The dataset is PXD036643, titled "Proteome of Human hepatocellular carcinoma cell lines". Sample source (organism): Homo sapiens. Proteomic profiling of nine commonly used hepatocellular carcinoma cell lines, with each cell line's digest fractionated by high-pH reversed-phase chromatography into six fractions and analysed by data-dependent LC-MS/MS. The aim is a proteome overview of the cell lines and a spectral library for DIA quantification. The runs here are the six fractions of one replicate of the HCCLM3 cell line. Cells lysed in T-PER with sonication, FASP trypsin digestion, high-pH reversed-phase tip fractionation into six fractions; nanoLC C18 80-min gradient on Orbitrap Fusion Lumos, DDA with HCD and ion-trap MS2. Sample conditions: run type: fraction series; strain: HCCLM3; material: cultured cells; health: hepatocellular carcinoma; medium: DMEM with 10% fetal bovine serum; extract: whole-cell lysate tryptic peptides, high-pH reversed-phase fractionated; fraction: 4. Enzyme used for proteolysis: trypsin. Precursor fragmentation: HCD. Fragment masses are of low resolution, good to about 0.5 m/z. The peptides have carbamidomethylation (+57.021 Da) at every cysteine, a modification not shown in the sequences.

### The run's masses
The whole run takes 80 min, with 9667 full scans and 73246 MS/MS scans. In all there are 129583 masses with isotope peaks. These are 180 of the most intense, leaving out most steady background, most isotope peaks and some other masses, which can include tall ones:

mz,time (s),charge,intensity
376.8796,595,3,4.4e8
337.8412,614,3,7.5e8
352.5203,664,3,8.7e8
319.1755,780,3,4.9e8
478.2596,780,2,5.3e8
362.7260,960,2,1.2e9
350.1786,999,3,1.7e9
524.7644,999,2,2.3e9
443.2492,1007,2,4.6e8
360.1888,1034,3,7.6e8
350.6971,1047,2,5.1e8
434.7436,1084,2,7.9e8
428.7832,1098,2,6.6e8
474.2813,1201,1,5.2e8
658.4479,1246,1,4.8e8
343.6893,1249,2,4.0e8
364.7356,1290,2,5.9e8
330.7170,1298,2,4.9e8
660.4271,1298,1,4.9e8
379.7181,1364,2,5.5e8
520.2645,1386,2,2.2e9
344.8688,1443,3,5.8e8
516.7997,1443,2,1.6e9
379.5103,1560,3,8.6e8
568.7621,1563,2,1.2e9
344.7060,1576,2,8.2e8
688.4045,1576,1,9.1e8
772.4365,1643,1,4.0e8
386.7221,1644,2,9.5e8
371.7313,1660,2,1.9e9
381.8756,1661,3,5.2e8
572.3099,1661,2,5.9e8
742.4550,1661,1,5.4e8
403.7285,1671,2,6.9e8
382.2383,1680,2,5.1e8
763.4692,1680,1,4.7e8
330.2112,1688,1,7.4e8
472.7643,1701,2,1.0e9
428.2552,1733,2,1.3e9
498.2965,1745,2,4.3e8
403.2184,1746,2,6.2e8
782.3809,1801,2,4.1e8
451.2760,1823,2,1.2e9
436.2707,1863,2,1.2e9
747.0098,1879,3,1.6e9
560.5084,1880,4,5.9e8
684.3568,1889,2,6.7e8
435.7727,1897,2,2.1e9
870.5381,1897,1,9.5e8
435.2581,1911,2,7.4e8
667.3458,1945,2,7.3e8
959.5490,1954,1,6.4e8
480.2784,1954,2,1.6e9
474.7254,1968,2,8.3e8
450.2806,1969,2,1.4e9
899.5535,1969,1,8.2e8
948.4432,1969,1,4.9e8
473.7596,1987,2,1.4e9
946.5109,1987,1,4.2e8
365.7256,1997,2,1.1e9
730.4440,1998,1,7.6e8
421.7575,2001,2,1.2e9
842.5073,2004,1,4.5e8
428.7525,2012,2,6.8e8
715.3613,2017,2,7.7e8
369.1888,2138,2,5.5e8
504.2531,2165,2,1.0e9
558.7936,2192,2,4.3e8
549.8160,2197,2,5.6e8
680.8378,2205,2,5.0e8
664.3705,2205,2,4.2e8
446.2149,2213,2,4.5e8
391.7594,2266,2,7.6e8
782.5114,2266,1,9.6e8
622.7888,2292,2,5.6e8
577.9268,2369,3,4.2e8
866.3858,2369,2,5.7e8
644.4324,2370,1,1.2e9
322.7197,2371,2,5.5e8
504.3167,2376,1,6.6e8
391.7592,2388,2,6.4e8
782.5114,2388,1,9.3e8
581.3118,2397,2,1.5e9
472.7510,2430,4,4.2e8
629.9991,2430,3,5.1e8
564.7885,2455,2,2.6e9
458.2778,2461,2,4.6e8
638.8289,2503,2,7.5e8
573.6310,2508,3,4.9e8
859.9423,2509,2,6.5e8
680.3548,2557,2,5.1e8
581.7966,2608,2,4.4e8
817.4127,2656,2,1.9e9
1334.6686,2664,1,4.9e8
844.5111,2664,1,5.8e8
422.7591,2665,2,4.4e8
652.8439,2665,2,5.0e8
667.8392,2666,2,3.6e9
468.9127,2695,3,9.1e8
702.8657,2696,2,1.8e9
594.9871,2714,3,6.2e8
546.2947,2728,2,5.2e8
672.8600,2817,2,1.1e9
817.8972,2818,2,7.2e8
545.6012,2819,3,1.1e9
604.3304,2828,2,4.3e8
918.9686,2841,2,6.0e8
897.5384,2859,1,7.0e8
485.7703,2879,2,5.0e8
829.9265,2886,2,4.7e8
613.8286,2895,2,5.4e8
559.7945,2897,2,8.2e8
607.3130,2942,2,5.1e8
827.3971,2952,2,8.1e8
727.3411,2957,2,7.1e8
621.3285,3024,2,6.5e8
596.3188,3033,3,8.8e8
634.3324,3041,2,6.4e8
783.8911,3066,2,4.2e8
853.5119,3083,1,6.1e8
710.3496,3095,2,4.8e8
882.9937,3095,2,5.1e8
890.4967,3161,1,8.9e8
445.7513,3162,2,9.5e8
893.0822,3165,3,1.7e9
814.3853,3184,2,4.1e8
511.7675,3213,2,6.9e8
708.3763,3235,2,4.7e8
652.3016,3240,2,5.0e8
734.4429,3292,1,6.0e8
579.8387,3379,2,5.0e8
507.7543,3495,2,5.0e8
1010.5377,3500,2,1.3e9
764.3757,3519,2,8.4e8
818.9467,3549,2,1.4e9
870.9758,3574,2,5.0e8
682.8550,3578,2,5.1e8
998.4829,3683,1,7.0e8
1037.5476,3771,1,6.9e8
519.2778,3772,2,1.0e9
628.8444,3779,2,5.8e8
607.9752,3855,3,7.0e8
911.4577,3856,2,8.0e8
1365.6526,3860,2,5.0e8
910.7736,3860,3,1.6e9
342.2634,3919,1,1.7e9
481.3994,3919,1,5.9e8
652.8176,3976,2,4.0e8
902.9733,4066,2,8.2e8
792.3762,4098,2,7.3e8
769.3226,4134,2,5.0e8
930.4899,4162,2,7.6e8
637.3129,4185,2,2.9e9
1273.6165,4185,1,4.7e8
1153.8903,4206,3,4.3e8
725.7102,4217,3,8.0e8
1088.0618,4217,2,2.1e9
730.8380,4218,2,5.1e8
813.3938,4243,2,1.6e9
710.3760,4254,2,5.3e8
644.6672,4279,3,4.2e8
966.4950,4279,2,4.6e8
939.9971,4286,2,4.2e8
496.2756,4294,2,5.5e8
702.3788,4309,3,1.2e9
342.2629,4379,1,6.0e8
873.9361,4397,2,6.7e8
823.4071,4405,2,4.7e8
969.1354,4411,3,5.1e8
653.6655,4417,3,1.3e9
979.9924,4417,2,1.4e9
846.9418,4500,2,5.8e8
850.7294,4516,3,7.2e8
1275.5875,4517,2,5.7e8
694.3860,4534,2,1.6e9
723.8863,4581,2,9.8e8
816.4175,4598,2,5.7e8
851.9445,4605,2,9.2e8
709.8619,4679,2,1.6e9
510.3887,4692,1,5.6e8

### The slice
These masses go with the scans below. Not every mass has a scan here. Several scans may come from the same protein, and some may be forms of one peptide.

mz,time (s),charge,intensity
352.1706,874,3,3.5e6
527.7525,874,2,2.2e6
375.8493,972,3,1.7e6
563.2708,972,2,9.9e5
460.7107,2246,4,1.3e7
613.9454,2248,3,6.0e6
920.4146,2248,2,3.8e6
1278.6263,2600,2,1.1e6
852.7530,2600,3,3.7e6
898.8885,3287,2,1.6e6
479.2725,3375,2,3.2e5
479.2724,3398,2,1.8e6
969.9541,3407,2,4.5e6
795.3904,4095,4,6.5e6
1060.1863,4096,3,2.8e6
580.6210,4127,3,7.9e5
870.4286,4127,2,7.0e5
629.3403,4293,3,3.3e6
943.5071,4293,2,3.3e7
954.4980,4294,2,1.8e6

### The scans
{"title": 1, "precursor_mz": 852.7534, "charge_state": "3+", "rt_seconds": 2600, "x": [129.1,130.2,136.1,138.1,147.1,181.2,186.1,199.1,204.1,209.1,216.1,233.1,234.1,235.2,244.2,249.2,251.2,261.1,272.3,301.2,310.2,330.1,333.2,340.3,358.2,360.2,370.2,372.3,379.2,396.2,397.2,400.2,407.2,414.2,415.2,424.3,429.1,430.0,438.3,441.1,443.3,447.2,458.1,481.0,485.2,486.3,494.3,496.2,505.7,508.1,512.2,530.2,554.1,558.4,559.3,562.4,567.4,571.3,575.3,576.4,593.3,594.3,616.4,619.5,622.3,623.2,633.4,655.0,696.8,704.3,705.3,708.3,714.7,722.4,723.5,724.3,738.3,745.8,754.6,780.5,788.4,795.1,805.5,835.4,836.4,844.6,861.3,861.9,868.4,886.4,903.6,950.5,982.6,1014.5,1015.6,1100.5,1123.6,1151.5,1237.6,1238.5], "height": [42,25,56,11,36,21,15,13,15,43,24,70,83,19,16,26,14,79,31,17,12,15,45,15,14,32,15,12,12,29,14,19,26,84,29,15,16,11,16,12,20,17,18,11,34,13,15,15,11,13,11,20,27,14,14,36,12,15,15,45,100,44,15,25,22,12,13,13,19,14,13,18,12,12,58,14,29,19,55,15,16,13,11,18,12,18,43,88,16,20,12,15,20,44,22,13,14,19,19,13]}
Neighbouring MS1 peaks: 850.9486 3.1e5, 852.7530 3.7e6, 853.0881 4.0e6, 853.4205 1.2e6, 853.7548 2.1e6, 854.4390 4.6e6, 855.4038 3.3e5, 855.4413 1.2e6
Rank 1: LYHAHTYQHLQDVDIEPYVSK, very high, 99%
From: C-Jun-amino-terminal kinase-interacting protein 4 (SPAG9, O60271)
Fragment annotation: 129.1 (y1-H2O), 136.1 (imm(Y)), 147.1 (y1), 216.1 (y2-H2O), 234.1 (y2), 333.2 (y3), 396.2 (b3-H2O), 414.2 (b3), 415.2 (b3 M+1), 485.2 (b4), 486.3 (b4 M+1), 496.2 (y4), 575.3 (y5-H2O), 576.4 (b9²⁺), 593.3 (y5), 594.3 (y5 M+1), 622.3 (b5), 696.8 (b11²⁺), 722.4 (y6), 754.6 (b12²⁺), 835.4 (y7), 836.4 (y7 M+1), 861.3 (b14²⁺), 868.4 (b7-H2O), 886.4 (b7), 950.5 (y8), 982.6 (b16²⁺), 1014.5 (b8), 1015.6 (b8 M+1), 1123.6 (a9), 1151.5 (b9)

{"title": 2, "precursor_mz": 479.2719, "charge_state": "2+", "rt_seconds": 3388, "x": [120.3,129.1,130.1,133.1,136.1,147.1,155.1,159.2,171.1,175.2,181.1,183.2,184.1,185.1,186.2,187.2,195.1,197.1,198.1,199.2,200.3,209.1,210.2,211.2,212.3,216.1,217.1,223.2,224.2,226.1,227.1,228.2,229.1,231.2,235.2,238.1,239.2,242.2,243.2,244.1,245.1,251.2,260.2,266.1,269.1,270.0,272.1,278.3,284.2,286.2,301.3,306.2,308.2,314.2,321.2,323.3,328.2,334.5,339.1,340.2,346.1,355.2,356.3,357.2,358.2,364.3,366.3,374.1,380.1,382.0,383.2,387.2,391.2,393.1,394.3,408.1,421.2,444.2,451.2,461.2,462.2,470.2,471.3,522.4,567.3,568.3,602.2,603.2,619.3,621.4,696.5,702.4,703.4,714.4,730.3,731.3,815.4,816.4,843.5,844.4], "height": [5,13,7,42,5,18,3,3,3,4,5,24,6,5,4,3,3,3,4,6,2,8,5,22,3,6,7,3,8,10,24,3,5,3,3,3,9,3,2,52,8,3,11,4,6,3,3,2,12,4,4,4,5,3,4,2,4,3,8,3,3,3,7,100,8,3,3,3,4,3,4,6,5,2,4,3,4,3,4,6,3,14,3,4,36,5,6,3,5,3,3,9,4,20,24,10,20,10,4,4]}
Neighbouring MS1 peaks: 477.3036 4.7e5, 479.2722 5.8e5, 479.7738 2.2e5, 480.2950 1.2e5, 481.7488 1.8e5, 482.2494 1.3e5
Rank 1: ENLPFPLK, moderate, 70%; LLPFEGPGK, very low, 10%
The evidence is split between these peptides.
From: Spermatogenesis-associated protein 31A1 (SPATA31A1, Q5TZJ5) (or a close relative), if the peptide is right
Fragment annotation (top candidate): 129.1 (y1-H2O), 147.1 (y1), 216.1 (a2), 226.1 (b2-H2O), 227.1 (b2-NH3), 242.2 (y2-H2O), 244.1 (b2), 260.2 (y2), 357.2 (b3 or y3), 470.2 (p-H2O²⁺), 714.4 (y6)

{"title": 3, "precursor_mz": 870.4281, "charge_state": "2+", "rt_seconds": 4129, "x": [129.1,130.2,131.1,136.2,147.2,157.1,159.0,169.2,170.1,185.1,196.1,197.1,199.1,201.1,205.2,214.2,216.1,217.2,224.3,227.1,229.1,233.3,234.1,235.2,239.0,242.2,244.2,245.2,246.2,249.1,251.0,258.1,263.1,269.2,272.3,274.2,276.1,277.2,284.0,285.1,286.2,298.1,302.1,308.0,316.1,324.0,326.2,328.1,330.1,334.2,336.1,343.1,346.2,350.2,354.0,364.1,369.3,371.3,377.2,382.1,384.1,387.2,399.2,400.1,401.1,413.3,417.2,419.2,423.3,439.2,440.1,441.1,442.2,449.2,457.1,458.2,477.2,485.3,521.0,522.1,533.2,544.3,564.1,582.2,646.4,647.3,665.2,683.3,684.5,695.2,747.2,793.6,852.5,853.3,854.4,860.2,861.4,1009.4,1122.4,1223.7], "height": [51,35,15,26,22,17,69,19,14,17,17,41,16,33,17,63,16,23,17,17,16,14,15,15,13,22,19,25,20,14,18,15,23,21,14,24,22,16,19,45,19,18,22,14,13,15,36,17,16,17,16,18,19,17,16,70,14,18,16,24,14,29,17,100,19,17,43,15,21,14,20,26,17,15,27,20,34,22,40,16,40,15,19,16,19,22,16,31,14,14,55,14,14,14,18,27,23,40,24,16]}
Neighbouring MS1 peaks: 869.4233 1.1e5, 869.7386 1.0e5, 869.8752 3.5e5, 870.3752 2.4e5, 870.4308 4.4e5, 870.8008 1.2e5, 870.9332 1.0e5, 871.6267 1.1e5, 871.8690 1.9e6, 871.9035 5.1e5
Rank 1: QLTDCISEFLKEEK, very high, 99%
From: Ubiquitin carboxyl-terminal hydrolase 48 (USP48, Q86UV5)
Fragment annotation: 129.1 (y1-H2O), 214.2 (a2), 242.2 (b2), 276.1 (y2), 326.2 (b3-NH3), 343.1 (b3), 440.1 (b4-H2O), 441.1 (b4-NH3), 533.2 (y4), 646.4 (y5), 1009.4 (y8), 1122.4 (y9)

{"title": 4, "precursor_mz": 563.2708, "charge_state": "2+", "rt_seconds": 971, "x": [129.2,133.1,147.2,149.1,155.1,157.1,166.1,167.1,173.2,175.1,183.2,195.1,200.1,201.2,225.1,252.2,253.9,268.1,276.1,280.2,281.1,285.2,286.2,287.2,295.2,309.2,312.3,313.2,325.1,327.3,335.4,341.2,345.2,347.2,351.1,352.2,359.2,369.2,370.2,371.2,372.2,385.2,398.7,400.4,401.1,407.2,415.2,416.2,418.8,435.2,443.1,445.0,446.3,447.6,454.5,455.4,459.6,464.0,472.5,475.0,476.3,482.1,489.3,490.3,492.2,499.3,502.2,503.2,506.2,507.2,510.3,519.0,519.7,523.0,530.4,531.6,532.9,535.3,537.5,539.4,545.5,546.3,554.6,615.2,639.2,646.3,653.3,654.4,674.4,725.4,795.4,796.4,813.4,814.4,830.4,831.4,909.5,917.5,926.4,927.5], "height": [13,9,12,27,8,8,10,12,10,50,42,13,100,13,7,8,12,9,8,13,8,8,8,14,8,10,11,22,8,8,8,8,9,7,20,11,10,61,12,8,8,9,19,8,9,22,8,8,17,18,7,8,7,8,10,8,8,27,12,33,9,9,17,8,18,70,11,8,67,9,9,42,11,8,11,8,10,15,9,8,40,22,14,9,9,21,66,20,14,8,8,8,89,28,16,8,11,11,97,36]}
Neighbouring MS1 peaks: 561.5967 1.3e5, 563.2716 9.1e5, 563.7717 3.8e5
Rank 1: AQLCFHGHR, very high, 99%
From: C-Jun-amino-terminal kinase-interacting protein 4 (SPAG9, O60271) (or a close relative)
Fragment annotation: 157.1 (y1-H2O), 175.1 (y1), 183.2 (b2-NH3), 200.1 (b2), 285.2 (a3), 295.2 (b3-H2O), 312.3 (y2), 313.2 (b3), 327.3 (y5²⁺), 369.2 (y3), 370.2 (y3 M+1), 506.2 (y4), 507.2 (y4 M+1), 554.6 (p-H2O²⁺), 653.3 (y5), 654.4 (y5 M+1), 795.4 (y6-H2O), 813.4 (y6), 926.4 (y7), 927.5 (y7 M+1)

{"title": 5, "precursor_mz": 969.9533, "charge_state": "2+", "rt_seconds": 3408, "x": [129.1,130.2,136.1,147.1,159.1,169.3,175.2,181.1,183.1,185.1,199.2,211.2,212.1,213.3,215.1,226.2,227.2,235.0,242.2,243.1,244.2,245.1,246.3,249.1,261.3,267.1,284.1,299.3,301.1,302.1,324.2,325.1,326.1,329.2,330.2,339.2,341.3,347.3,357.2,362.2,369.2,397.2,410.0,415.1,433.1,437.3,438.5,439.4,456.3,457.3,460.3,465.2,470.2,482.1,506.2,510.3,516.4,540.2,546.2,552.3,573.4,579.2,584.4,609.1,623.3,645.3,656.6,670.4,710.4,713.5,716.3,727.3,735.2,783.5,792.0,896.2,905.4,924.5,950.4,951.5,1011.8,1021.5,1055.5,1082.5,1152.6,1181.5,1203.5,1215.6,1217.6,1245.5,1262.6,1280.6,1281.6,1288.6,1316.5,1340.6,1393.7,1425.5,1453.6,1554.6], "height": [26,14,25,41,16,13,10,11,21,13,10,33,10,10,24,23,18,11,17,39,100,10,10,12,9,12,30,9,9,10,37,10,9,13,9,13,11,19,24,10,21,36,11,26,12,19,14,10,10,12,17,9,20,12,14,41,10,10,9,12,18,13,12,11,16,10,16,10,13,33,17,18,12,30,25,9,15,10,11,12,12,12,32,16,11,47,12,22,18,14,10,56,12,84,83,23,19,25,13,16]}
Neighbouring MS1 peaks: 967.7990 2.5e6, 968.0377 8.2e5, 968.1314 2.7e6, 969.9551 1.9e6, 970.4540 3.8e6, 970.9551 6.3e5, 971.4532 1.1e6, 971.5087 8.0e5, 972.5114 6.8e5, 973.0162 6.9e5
Rank 1: unassigned

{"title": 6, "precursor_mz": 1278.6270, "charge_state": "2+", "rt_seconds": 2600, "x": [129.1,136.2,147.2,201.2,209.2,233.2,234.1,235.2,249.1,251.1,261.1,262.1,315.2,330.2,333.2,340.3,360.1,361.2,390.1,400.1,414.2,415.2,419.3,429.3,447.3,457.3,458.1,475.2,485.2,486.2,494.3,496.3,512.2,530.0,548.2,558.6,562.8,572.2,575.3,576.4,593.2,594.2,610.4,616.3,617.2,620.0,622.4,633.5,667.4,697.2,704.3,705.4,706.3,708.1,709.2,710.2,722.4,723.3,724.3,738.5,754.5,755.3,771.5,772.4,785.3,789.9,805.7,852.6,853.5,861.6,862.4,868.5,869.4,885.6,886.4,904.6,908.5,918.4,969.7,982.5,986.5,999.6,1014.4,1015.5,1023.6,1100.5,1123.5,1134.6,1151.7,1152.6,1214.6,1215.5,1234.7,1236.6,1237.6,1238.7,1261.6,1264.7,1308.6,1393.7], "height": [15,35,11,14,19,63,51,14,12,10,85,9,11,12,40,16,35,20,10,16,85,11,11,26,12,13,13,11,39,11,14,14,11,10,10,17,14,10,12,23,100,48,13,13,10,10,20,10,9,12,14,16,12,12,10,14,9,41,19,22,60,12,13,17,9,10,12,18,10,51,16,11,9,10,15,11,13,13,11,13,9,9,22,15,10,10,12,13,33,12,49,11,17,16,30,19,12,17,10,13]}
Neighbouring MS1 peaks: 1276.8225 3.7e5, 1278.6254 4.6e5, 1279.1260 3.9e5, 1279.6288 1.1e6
The same neutral mass as scan 1, in a different charge state and at about the same time. Shared peaks include that scan's b9, b12²⁺, b14²⁺, y1, y3, y4, y5 and y6.
Rank 1: LYHAHTYQHLQDVDIEPYVSK, very high, 99%
From: C-Jun-amino-terminal kinase-interacting protein 4 (SPAG9, O60271)
Fragment annotation: 129.1 (y1-H2O), 136.2 (imm(Y)), 147.2 (y1), 249.1 (a2), 315.2 (y3-H2O), 333.2 (y3), 414.2 (b3), 415.2 (b3 M+1), 457.3 (a4), 485.2 (b4), 486.2 (b4 M+1), 496.3 (y4), 575.3 (y5-H2O), 593.2 (y5), 594.2 (y5 M+1), 622.4 (b5), 704.3 (y6-H2O), 705.4 (b6-H2O or y6-NH3), 722.4 (y6), 723.3 (b6), 724.3 (b6 M+1), 754.5 (b12²⁺), 861.6 (b14²⁺), 868.5 (b7-H2O), 886.4 (b7), 986.5 (a8), 1014.4 (b8), 1015.5 (b8 M+1), 1123.5 (a9), 1134.6 (b9-NH3), 1151.7 (b9), 1152.6 (b9 M+1), 1264.7 (b10)

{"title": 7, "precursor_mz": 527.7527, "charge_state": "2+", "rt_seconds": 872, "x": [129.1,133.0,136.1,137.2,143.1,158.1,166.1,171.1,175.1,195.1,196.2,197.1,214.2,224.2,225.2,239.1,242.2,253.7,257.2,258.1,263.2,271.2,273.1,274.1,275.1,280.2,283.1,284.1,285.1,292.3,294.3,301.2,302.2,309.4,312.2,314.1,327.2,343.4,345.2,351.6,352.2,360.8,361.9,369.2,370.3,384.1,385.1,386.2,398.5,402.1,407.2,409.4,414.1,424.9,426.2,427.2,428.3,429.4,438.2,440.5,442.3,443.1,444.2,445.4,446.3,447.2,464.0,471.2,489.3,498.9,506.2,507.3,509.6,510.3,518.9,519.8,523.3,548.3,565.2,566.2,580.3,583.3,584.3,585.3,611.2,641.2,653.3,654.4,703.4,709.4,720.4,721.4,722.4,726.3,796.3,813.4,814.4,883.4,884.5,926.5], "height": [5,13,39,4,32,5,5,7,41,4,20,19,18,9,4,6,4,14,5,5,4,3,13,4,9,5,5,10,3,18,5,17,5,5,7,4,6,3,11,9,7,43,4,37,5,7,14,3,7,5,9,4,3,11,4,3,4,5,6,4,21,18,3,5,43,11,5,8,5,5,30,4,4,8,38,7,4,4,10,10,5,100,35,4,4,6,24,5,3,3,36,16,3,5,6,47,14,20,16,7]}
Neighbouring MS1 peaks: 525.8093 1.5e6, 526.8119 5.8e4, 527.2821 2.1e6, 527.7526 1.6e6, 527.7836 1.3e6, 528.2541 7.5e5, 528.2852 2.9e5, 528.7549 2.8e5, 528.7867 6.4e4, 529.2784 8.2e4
Against scan 4, this peptide measures about 71.04 Da lighter. Recurring here: scan 4's y1, y2, y3, y4, y5, y6 and y7. Shifted by that mass: scan 4's b3 to 242.2 (b2 here).
Rank 1: QLCFHGHR, very high, 99%
From: C-Jun-amino-terminal kinase-interacting protein 4 (SPAG9, O60271) (or a close relative)
Fragment annotation: 158.1 (y1-NH3), 175.1 (y1), 214.2 (a2), 224.2 (b2-H2O), 242.2 (b2), 253.7 (y4²⁺), 312.2 (y2), 352.2 (y3-NH3), 369.2 (y3), 370.3 (y3 M+1), 384.1 (b3-H2O), 385.1 (b3-NH3), 386.2 (b3-NH3 M+1), 402.1 (b3), 407.2 (y6²⁺), 489.3 (y4-NH3), 506.2 (y4), 507.3 (y4 M+1), 518.9 (p-H2O²⁺), 653.3 (y5), 654.4 (y5 M+1), 726.3 (b6-NH3), 796.3 (y6-NH3), 813.4 (y6), 814.4 (y6 M+1), 926.5 (y7)

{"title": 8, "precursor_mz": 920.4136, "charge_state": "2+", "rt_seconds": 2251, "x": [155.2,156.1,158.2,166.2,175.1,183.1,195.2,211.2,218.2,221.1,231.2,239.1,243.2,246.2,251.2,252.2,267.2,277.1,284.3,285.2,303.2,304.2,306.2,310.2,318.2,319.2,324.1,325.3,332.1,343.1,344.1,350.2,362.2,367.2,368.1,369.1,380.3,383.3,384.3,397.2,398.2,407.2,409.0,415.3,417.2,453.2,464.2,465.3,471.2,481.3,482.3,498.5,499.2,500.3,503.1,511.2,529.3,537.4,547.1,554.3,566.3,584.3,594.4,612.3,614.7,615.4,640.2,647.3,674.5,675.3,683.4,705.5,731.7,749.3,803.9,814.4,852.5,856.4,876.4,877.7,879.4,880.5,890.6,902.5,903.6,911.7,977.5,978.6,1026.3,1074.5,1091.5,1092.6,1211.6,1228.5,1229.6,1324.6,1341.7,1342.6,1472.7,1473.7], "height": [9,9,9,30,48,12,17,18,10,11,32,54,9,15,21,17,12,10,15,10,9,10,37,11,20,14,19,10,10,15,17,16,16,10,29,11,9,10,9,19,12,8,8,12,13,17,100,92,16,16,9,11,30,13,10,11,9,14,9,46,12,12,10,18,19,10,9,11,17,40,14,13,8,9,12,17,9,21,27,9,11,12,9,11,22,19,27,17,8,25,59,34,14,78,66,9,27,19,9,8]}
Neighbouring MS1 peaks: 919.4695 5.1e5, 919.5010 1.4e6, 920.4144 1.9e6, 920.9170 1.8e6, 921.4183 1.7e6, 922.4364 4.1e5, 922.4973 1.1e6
Rank 1: HTEMIHNYMEHLER, very high, 99%
From: C-Jun-amino-terminal kinase-interacting protein 4 (SPAG9, O60271)
Fragment annotation: 175.1 (y1), 211.2 (a2), 221.1 (b2-H2O), 239.1 (b2), 304.2 (y2), 350.2 (b3-H2O), 368.1 (b3), 417.2 (y3), 471.2 (a4), 481.3 (b4-H2O), 499.2 (b4), 500.3 (b4 M+1), 554.3 (y4), 584.3 (a5), 612.3 (b5), 683.4 (y5), 749.3 (b6), 814.4 (y6), 911.7 (p-H2O²⁺), 977.5 (y7), 978.6 (y7 M+1), 1074.5 (y8-NH3), 1091.5 (y8), 1092.6 (y8 M+1), 1228.5 (y9), 1229.6 (y9 M+1), 1324.6 (y10-NH3), 1341.7 (y10), 1342.6 (y10 M+1), 1472.7 (y11), 1473.7 (y11 M+1)

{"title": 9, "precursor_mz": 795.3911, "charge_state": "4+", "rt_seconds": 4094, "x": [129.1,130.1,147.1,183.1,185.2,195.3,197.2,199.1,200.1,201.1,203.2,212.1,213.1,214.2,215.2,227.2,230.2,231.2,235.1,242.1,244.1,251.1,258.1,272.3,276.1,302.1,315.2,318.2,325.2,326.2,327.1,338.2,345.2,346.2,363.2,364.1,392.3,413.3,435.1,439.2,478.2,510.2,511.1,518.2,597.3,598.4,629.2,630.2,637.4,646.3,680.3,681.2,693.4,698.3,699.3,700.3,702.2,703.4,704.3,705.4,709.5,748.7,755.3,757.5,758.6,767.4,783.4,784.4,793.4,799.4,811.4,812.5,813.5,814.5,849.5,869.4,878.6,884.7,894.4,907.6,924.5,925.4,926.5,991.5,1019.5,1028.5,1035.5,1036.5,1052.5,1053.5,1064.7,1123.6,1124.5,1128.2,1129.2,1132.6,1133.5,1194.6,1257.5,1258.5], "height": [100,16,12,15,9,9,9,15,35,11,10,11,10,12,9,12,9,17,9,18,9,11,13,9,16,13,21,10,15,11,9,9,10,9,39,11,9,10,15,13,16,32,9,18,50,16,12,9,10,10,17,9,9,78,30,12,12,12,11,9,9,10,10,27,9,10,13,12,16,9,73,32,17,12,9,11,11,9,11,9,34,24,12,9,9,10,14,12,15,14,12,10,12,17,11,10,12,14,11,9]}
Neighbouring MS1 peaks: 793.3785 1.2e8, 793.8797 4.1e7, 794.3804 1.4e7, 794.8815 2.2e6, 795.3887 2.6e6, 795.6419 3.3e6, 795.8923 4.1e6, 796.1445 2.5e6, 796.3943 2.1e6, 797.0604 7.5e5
Rank 1: AKDYPAHTEEDKQIQTEAAQLLTSFSEK, very high, 99%
From: Regulator of microtubule dynamics protein 1 (RMDN1, Q96DB5)
Fragment annotation: 129.1 (y1-H2O), 147.1 (y1), 183.1 (b2-NH3), 200.1 (b2), 258.1 (y2-H2O), 276.1 (y2), 315.2 (b3), 363.2 (y3), 364.1 (y3 M+1), 392.3 (b7²⁺), 478.2 (b4), 510.2 (y4), 511.1 (y4 M+1), 597.3 (y5), 598.4 (y5 M+1), 629.2 (b11²⁺ or b6-NH3), 646.3 (b6), 693.4 (b12²⁺), 698.3 (y6), 699.3 (y6 M+1), 755.3 (a7), 757.5 (b13²⁺), 783.4 (b7), 793.4 (y7-H2O), 811.4 (y7), 812.5 (y7 M+1), 924.5 (y8), 925.4 (y8 M+1), 1019.5 (y18²⁺ or b18-H2O²⁺), 1028.5 (b18²⁺), 1035.5 (y9-NH3), 1052.5 (y9), 1123.6 (y10), 1128.2 (b20²⁺), 1194.6 (y11), 1257.5 (b11), 1258.5 (b11 M+1)

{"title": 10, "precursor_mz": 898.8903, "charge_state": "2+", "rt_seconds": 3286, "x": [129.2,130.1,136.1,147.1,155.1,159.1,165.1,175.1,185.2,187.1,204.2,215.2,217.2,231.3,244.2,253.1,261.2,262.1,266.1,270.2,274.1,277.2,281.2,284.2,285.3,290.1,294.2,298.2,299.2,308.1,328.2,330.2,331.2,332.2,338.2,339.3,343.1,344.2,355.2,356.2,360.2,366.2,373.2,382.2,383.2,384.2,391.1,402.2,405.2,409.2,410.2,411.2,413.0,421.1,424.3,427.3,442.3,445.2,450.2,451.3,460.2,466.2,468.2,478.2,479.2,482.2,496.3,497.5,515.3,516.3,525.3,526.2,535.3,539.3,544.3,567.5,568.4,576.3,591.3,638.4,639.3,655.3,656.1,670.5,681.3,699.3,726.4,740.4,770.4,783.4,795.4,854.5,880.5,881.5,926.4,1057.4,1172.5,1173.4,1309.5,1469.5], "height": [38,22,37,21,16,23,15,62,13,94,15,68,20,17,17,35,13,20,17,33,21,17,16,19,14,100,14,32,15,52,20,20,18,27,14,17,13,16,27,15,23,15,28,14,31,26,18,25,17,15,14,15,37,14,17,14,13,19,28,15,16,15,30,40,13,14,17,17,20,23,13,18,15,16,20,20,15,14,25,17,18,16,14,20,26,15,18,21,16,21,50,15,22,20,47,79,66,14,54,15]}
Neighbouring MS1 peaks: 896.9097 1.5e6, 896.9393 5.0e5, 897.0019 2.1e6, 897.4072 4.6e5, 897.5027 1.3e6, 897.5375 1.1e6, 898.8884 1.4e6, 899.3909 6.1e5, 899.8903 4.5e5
Rank 1: TLLCHDMMGGYLDDR, very high, 99%
From: Cytosolic endo-beta-N-acetylglucosaminidase (ENGASE, Q8NFI3)
Fragment annotation: 136.1 (imm(Y)), 175.1 (y1), 187.1 (a2), 215.2 (b2), 290.1 (y2), 328.2 (b3), 405.2 (y3), 460.2 (a4), 655.3 (y11²⁺), 681.3 (y5), 740.4 (b6), 795.4 (y7), 926.4 (y8), 1057.4 (y9), 1172.5 (y10), 1173.4 (y10 M+1), 1309.5 (y11), 1469.5 (y12)

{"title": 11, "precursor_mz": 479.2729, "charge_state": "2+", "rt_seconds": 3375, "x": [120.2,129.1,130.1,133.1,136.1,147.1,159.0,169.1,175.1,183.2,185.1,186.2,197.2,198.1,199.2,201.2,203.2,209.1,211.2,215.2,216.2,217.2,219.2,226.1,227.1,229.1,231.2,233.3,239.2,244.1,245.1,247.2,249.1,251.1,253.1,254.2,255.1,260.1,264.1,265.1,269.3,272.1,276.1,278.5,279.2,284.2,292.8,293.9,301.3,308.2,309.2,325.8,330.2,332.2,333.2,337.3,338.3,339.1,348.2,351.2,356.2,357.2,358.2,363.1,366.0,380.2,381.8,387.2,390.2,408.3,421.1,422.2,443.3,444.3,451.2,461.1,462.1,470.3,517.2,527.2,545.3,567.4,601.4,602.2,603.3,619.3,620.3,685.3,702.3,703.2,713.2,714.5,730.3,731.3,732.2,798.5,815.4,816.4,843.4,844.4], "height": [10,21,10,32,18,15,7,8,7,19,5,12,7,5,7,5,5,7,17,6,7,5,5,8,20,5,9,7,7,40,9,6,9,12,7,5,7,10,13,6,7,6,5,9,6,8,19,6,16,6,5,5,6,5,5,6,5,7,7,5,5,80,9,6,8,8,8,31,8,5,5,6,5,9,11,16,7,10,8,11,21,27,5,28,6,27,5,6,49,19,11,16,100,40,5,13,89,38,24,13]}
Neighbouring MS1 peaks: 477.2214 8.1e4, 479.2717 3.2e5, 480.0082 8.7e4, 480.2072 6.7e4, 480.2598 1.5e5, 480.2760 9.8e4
Rank 1: ENLPFPLK, high, 95%
From: Spermatogenesis-associated protein 31A1 (SPATA31A1, Q5TZJ5) (or a close relative)
Fragment annotation: 120.2 (imm(F)), 129.1 (y1-H2O), 147.1 (y1), 226.1 (b2-H2O), 227.1 (b2-NH3), 244.1 (b2), 260.1 (y2), 301.3 (y5²⁺), 357.2 (y3 or b3), 470.3 (p-H2O²⁺), 714.5 (y6)

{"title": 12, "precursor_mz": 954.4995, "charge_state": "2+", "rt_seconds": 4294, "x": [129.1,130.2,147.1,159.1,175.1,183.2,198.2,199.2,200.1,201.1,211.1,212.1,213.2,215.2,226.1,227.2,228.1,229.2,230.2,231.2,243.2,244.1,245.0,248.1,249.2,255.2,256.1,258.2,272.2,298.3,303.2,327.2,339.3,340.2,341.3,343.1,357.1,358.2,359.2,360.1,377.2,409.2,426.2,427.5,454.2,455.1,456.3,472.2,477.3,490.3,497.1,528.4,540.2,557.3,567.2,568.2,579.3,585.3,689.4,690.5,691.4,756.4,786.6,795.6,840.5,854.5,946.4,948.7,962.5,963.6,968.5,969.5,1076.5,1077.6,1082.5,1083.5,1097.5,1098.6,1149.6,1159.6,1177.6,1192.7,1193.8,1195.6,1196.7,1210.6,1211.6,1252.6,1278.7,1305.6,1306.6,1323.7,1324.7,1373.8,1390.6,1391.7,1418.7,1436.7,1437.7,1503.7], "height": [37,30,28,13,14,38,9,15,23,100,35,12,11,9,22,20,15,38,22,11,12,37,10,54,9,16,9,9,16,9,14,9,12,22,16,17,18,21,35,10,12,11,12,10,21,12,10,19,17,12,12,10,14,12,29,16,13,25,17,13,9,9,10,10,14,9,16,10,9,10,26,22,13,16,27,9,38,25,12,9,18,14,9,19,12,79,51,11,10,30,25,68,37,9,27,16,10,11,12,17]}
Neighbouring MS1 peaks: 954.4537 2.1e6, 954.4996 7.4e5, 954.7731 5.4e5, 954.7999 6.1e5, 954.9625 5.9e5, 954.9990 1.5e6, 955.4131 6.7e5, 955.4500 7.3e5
Rank 1: EVENLILENTQLLETK, carrying a sodium ion in place of a proton (+21.982 Da) at an undetermined site, high, 90%
From: C-Jun-amino-terminal kinase-interacting protein 4 (SPAG9, O60271)
Fragment annotation: 129.1 (y1-H2O), 147.1 (y1), 201.1 (a2), 211.1 (b2-H2O), 229.2 (b2), 248.1 (y2), 340.2 (b3-H2O), 358.2 (b3), 359.2 (y3-H2O), 377.2 (y3), 454.2 (b4-H2O), 472.2 (b4), 490.3 (y4), 557.3 (a5), 567.2 (b5-H2O), 585.3 (b5), 840.5 (y14²⁺), 946.4 (y8), 962.5 (b8), 1076.5 (b9), 1097.5 (y9), 1098.6 (y9 M+1), 1149.6 (a10), 1159.6 (b10-H2O), 1177.6 (b10), 1210.6 (y10), 1211.6 (y10 M+1), 1305.6 (b11), 1306.6 (b11 M+1), 1323.7 (y11), 1324.7 (y11 M+1), 1418.7 (b12), 1436.7 (y12), 1437.7 (y12 M+1)

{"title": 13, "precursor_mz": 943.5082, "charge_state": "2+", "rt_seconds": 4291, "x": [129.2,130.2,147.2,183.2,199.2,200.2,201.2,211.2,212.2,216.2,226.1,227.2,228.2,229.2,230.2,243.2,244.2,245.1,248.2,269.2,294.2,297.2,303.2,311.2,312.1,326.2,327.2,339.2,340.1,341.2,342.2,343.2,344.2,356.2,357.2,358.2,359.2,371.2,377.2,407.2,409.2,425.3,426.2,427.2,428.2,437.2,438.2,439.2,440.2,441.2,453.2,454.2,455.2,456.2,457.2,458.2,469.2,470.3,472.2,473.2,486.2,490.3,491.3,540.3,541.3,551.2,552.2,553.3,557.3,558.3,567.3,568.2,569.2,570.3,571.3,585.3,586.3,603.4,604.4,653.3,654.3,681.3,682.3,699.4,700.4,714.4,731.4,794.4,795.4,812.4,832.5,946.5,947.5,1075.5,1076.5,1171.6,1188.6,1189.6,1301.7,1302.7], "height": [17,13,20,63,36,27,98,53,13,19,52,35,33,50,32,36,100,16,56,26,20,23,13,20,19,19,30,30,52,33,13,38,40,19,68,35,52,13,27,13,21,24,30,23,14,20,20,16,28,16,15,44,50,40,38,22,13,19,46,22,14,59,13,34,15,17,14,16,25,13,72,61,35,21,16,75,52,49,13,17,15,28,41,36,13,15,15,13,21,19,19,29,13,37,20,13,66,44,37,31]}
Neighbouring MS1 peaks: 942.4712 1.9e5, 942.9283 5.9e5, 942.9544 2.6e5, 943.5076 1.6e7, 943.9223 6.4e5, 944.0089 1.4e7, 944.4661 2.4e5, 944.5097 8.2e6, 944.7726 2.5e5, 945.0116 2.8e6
Against scan 12, the neutral mass is about 21.98 Da lighter. Shared peaks include that scan's b2, b4, b5, y1, y2, y3, y4 and y8. Moved by the same mass: scan 12's y9 to 1075.5, y10 to 1188.6, y11 to 1301.7.
Rank 1: EVENLILENTQLLETK, very high, 99%
From: C-Jun-amino-terminal kinase-interacting protein 4 (SPAG9, O60271)
Fragment annotation: 147.2 (y1), 201.2 (a2), 211.2 (b2-H2O), 229.2 (b2), 248.2 (y2), 340.1 (b3-H2O), 377.2 (y3), 454.2 (b4-H2O), 455.2 (b4-NH3), 472.2 (b4), 490.3 (y4), 491.3 (y4 M+1), 557.3 (a5), 567.3 (b5-H2O), 585.3 (b5), 603.4 (y5), 604.4 (y5 M+1), 681.3 (b6-NH3), 714.4 (y6-NH3), 731.4 (y6), 794.4 (b7-NH3), 832.5 (y7), 946.5 (y8), 947.5 (y8 M+1), 1075.5 (y9), 1076.5 (y9 M+1), 1171.6 (y10-NH3), 1188.6 (y10), 1189.6 (y10 M+1), 1301.7 (y11), 1302.7 (y11 M+1)

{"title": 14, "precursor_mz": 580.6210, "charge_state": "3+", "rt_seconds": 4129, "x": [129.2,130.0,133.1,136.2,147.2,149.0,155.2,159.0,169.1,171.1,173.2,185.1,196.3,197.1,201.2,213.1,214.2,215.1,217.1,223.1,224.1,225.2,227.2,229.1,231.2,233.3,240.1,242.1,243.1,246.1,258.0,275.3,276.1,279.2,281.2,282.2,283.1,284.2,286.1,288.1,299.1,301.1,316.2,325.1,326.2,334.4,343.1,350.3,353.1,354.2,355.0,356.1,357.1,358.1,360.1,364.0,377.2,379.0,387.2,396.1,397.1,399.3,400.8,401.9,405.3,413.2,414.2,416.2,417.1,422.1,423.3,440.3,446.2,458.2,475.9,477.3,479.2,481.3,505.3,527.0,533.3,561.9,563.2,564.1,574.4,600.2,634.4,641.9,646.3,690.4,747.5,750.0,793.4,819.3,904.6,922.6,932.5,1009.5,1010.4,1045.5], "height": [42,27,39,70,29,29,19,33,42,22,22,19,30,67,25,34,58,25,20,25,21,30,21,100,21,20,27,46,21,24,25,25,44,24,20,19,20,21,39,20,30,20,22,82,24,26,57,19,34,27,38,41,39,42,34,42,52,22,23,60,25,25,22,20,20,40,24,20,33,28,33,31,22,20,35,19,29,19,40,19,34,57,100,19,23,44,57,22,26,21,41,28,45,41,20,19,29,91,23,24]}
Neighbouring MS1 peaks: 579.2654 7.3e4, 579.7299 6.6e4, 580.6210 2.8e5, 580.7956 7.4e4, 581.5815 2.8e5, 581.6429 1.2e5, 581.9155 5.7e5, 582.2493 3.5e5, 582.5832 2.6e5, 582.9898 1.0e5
The same neutral mass as scan 3, at another charge and at about the same time. The peaks in common include that scan's b2, b3, y2, y4, y5 and y8.
Rank 1: QLTDCISEFLKEEK, very high, 99%
From: Ubiquitin carboxyl-terminal hydrolase 48 (USP48, Q86UV5)
Fragment annotation: 147.2 (y1), 242.1 (b2), 276.1 (y2), 325.1 (b3-H2O), 343.1 (b3), 400.8 (b7-H2O²⁺), 405.3 (y3), 458.2 (b4), 505.3 (y8²⁺), 533.3 (y4), 561.9 (y9²⁺), 600.2 (b5-H2O), 641.9 (y10²⁺), 646.3 (y5), 750.0 (y12²⁺), 793.4 (y6), 922.6 (y7), 1009.5 (y8), 1010.4 (y8 M+1)

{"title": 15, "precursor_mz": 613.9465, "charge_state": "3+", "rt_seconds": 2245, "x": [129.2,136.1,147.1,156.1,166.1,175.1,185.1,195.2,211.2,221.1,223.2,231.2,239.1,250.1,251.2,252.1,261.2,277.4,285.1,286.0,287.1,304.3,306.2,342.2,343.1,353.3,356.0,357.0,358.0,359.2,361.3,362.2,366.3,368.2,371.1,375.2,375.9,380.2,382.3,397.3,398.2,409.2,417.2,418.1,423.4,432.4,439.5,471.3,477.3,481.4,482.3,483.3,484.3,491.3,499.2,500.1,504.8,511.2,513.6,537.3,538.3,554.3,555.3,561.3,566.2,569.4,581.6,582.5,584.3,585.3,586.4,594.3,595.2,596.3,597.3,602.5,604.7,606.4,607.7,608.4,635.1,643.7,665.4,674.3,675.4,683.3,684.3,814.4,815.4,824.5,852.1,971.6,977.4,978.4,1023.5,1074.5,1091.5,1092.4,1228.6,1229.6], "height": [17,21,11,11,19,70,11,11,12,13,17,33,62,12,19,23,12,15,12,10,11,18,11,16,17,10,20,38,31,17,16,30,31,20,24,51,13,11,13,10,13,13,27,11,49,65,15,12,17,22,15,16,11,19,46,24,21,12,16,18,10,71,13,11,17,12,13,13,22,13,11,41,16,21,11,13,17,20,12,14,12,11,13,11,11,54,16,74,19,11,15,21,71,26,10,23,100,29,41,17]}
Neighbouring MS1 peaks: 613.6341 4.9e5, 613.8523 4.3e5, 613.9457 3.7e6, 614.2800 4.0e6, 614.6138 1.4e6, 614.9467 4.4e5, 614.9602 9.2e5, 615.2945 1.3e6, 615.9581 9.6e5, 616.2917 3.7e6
The same neutral mass as scan 8, at another charge and at about the same time. Shared peaks include that scan's y2, y3, y4, y5, y6, y7, y8 and y9.
Rank 1: HTEMIHNYMEHLER, very high, 99%
From: C-Jun-amino-terminal kinase-interacting protein 4 (SPAG9, O60271)
Fragment annotation: 136.1 (imm(Y)), 175.1 (y1), 221.1 (b2-H2O), 239.1 (b2), 250.1 (b4²⁺), 287.1 (y2-NH3), 304.3 (y2), 368.2 (b3), 375.2 (b6²⁺), 417.2 (y3), 423.4 (b7-H2O²⁺), 432.4 (b7²⁺), 499.2 (b4), 537.3 (y4-NH3 or y8-H2O²⁺), 554.3 (y4), 555.3 (y4 M+1), 584.3 (a5), 594.3 (b5-H2O), 595.2 (b5-H2O M+1), 643.7 (b10²⁺), 683.3 (y5), 684.3 (y5 M+1), 814.4 (y6), 815.4 (y6 M+1), 824.5 (b13-H2O²⁺), 852.1 (y13²⁺), 977.4 (y7), 978.4 (y7 M+1), 1091.5 (y8), 1092.4 (y8 M+1), 1228.6 (y9), 1229.6 (y9 M+1)

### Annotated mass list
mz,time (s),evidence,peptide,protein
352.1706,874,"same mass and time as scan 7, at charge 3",QLCFHGHR,SPAG9 (or a close relative)
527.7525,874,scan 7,QLCFHGHR,SPAG9 (or a close relative)
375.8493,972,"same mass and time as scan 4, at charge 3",AQLCFHGHR,SPAG9 (or a close relative)
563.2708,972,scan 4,AQLCFHGHR,SPAG9 (or a close relative)
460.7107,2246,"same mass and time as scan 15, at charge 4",HTEMIHNYMEHLER,SPAG9
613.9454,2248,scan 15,HTEMIHNYMEHLER,SPAG9
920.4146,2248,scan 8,HTEMIHNYMEHLER,SPAG9
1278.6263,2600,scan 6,LYHAHTYQHLQDVDIEPYVSK,SPAG9
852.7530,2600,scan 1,LYHAHTYQHLQDVDIEPYVSK,SPAG9
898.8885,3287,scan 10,TLLCHDMMGGYLDDR,ENGASE
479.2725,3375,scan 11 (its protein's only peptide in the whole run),ENLPFPLK,SPATA31A1 (or a close relative) (rests on one peptide)
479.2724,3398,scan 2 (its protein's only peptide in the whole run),ENLPFPLK (uncertain),"SPATA31A1 (or a close relative), if the peptide is right (rests on one peptide)"
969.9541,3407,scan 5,not assigned,-
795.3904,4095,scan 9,AKDYPAHTEEDKQIQTEAAQLLTSFSEK,RMDN1
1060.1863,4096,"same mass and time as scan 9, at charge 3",AKDYPAHTEEDKQIQTEAAQLLTSFSEK,RMDN1
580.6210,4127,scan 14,QLTDCISEFLKEEK,USP48
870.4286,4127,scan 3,QLTDCISEFLKEEK,USP48
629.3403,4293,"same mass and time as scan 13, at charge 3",EVENLILENTQLLETK,SPAG9
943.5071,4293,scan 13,EVENLILENTQLLETK,SPAG9
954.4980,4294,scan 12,"EVENLILENTQLLETK and a sodium ion in place of a proton (+21.982 Da), position not fixed by the fragments",SPAG9

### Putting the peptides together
- Scans 1, 4, 6, 7, 8, 12, 13 and 15: 5 peptides of C-Jun-amino-terminal kinase-interacting protein 4 (SPAG9, O60271). These scans cover residues 163-176, 409-424, 1114-1134 and 1215-1223 of its 1321 residues. 2 of the peptides could also come from a close relative.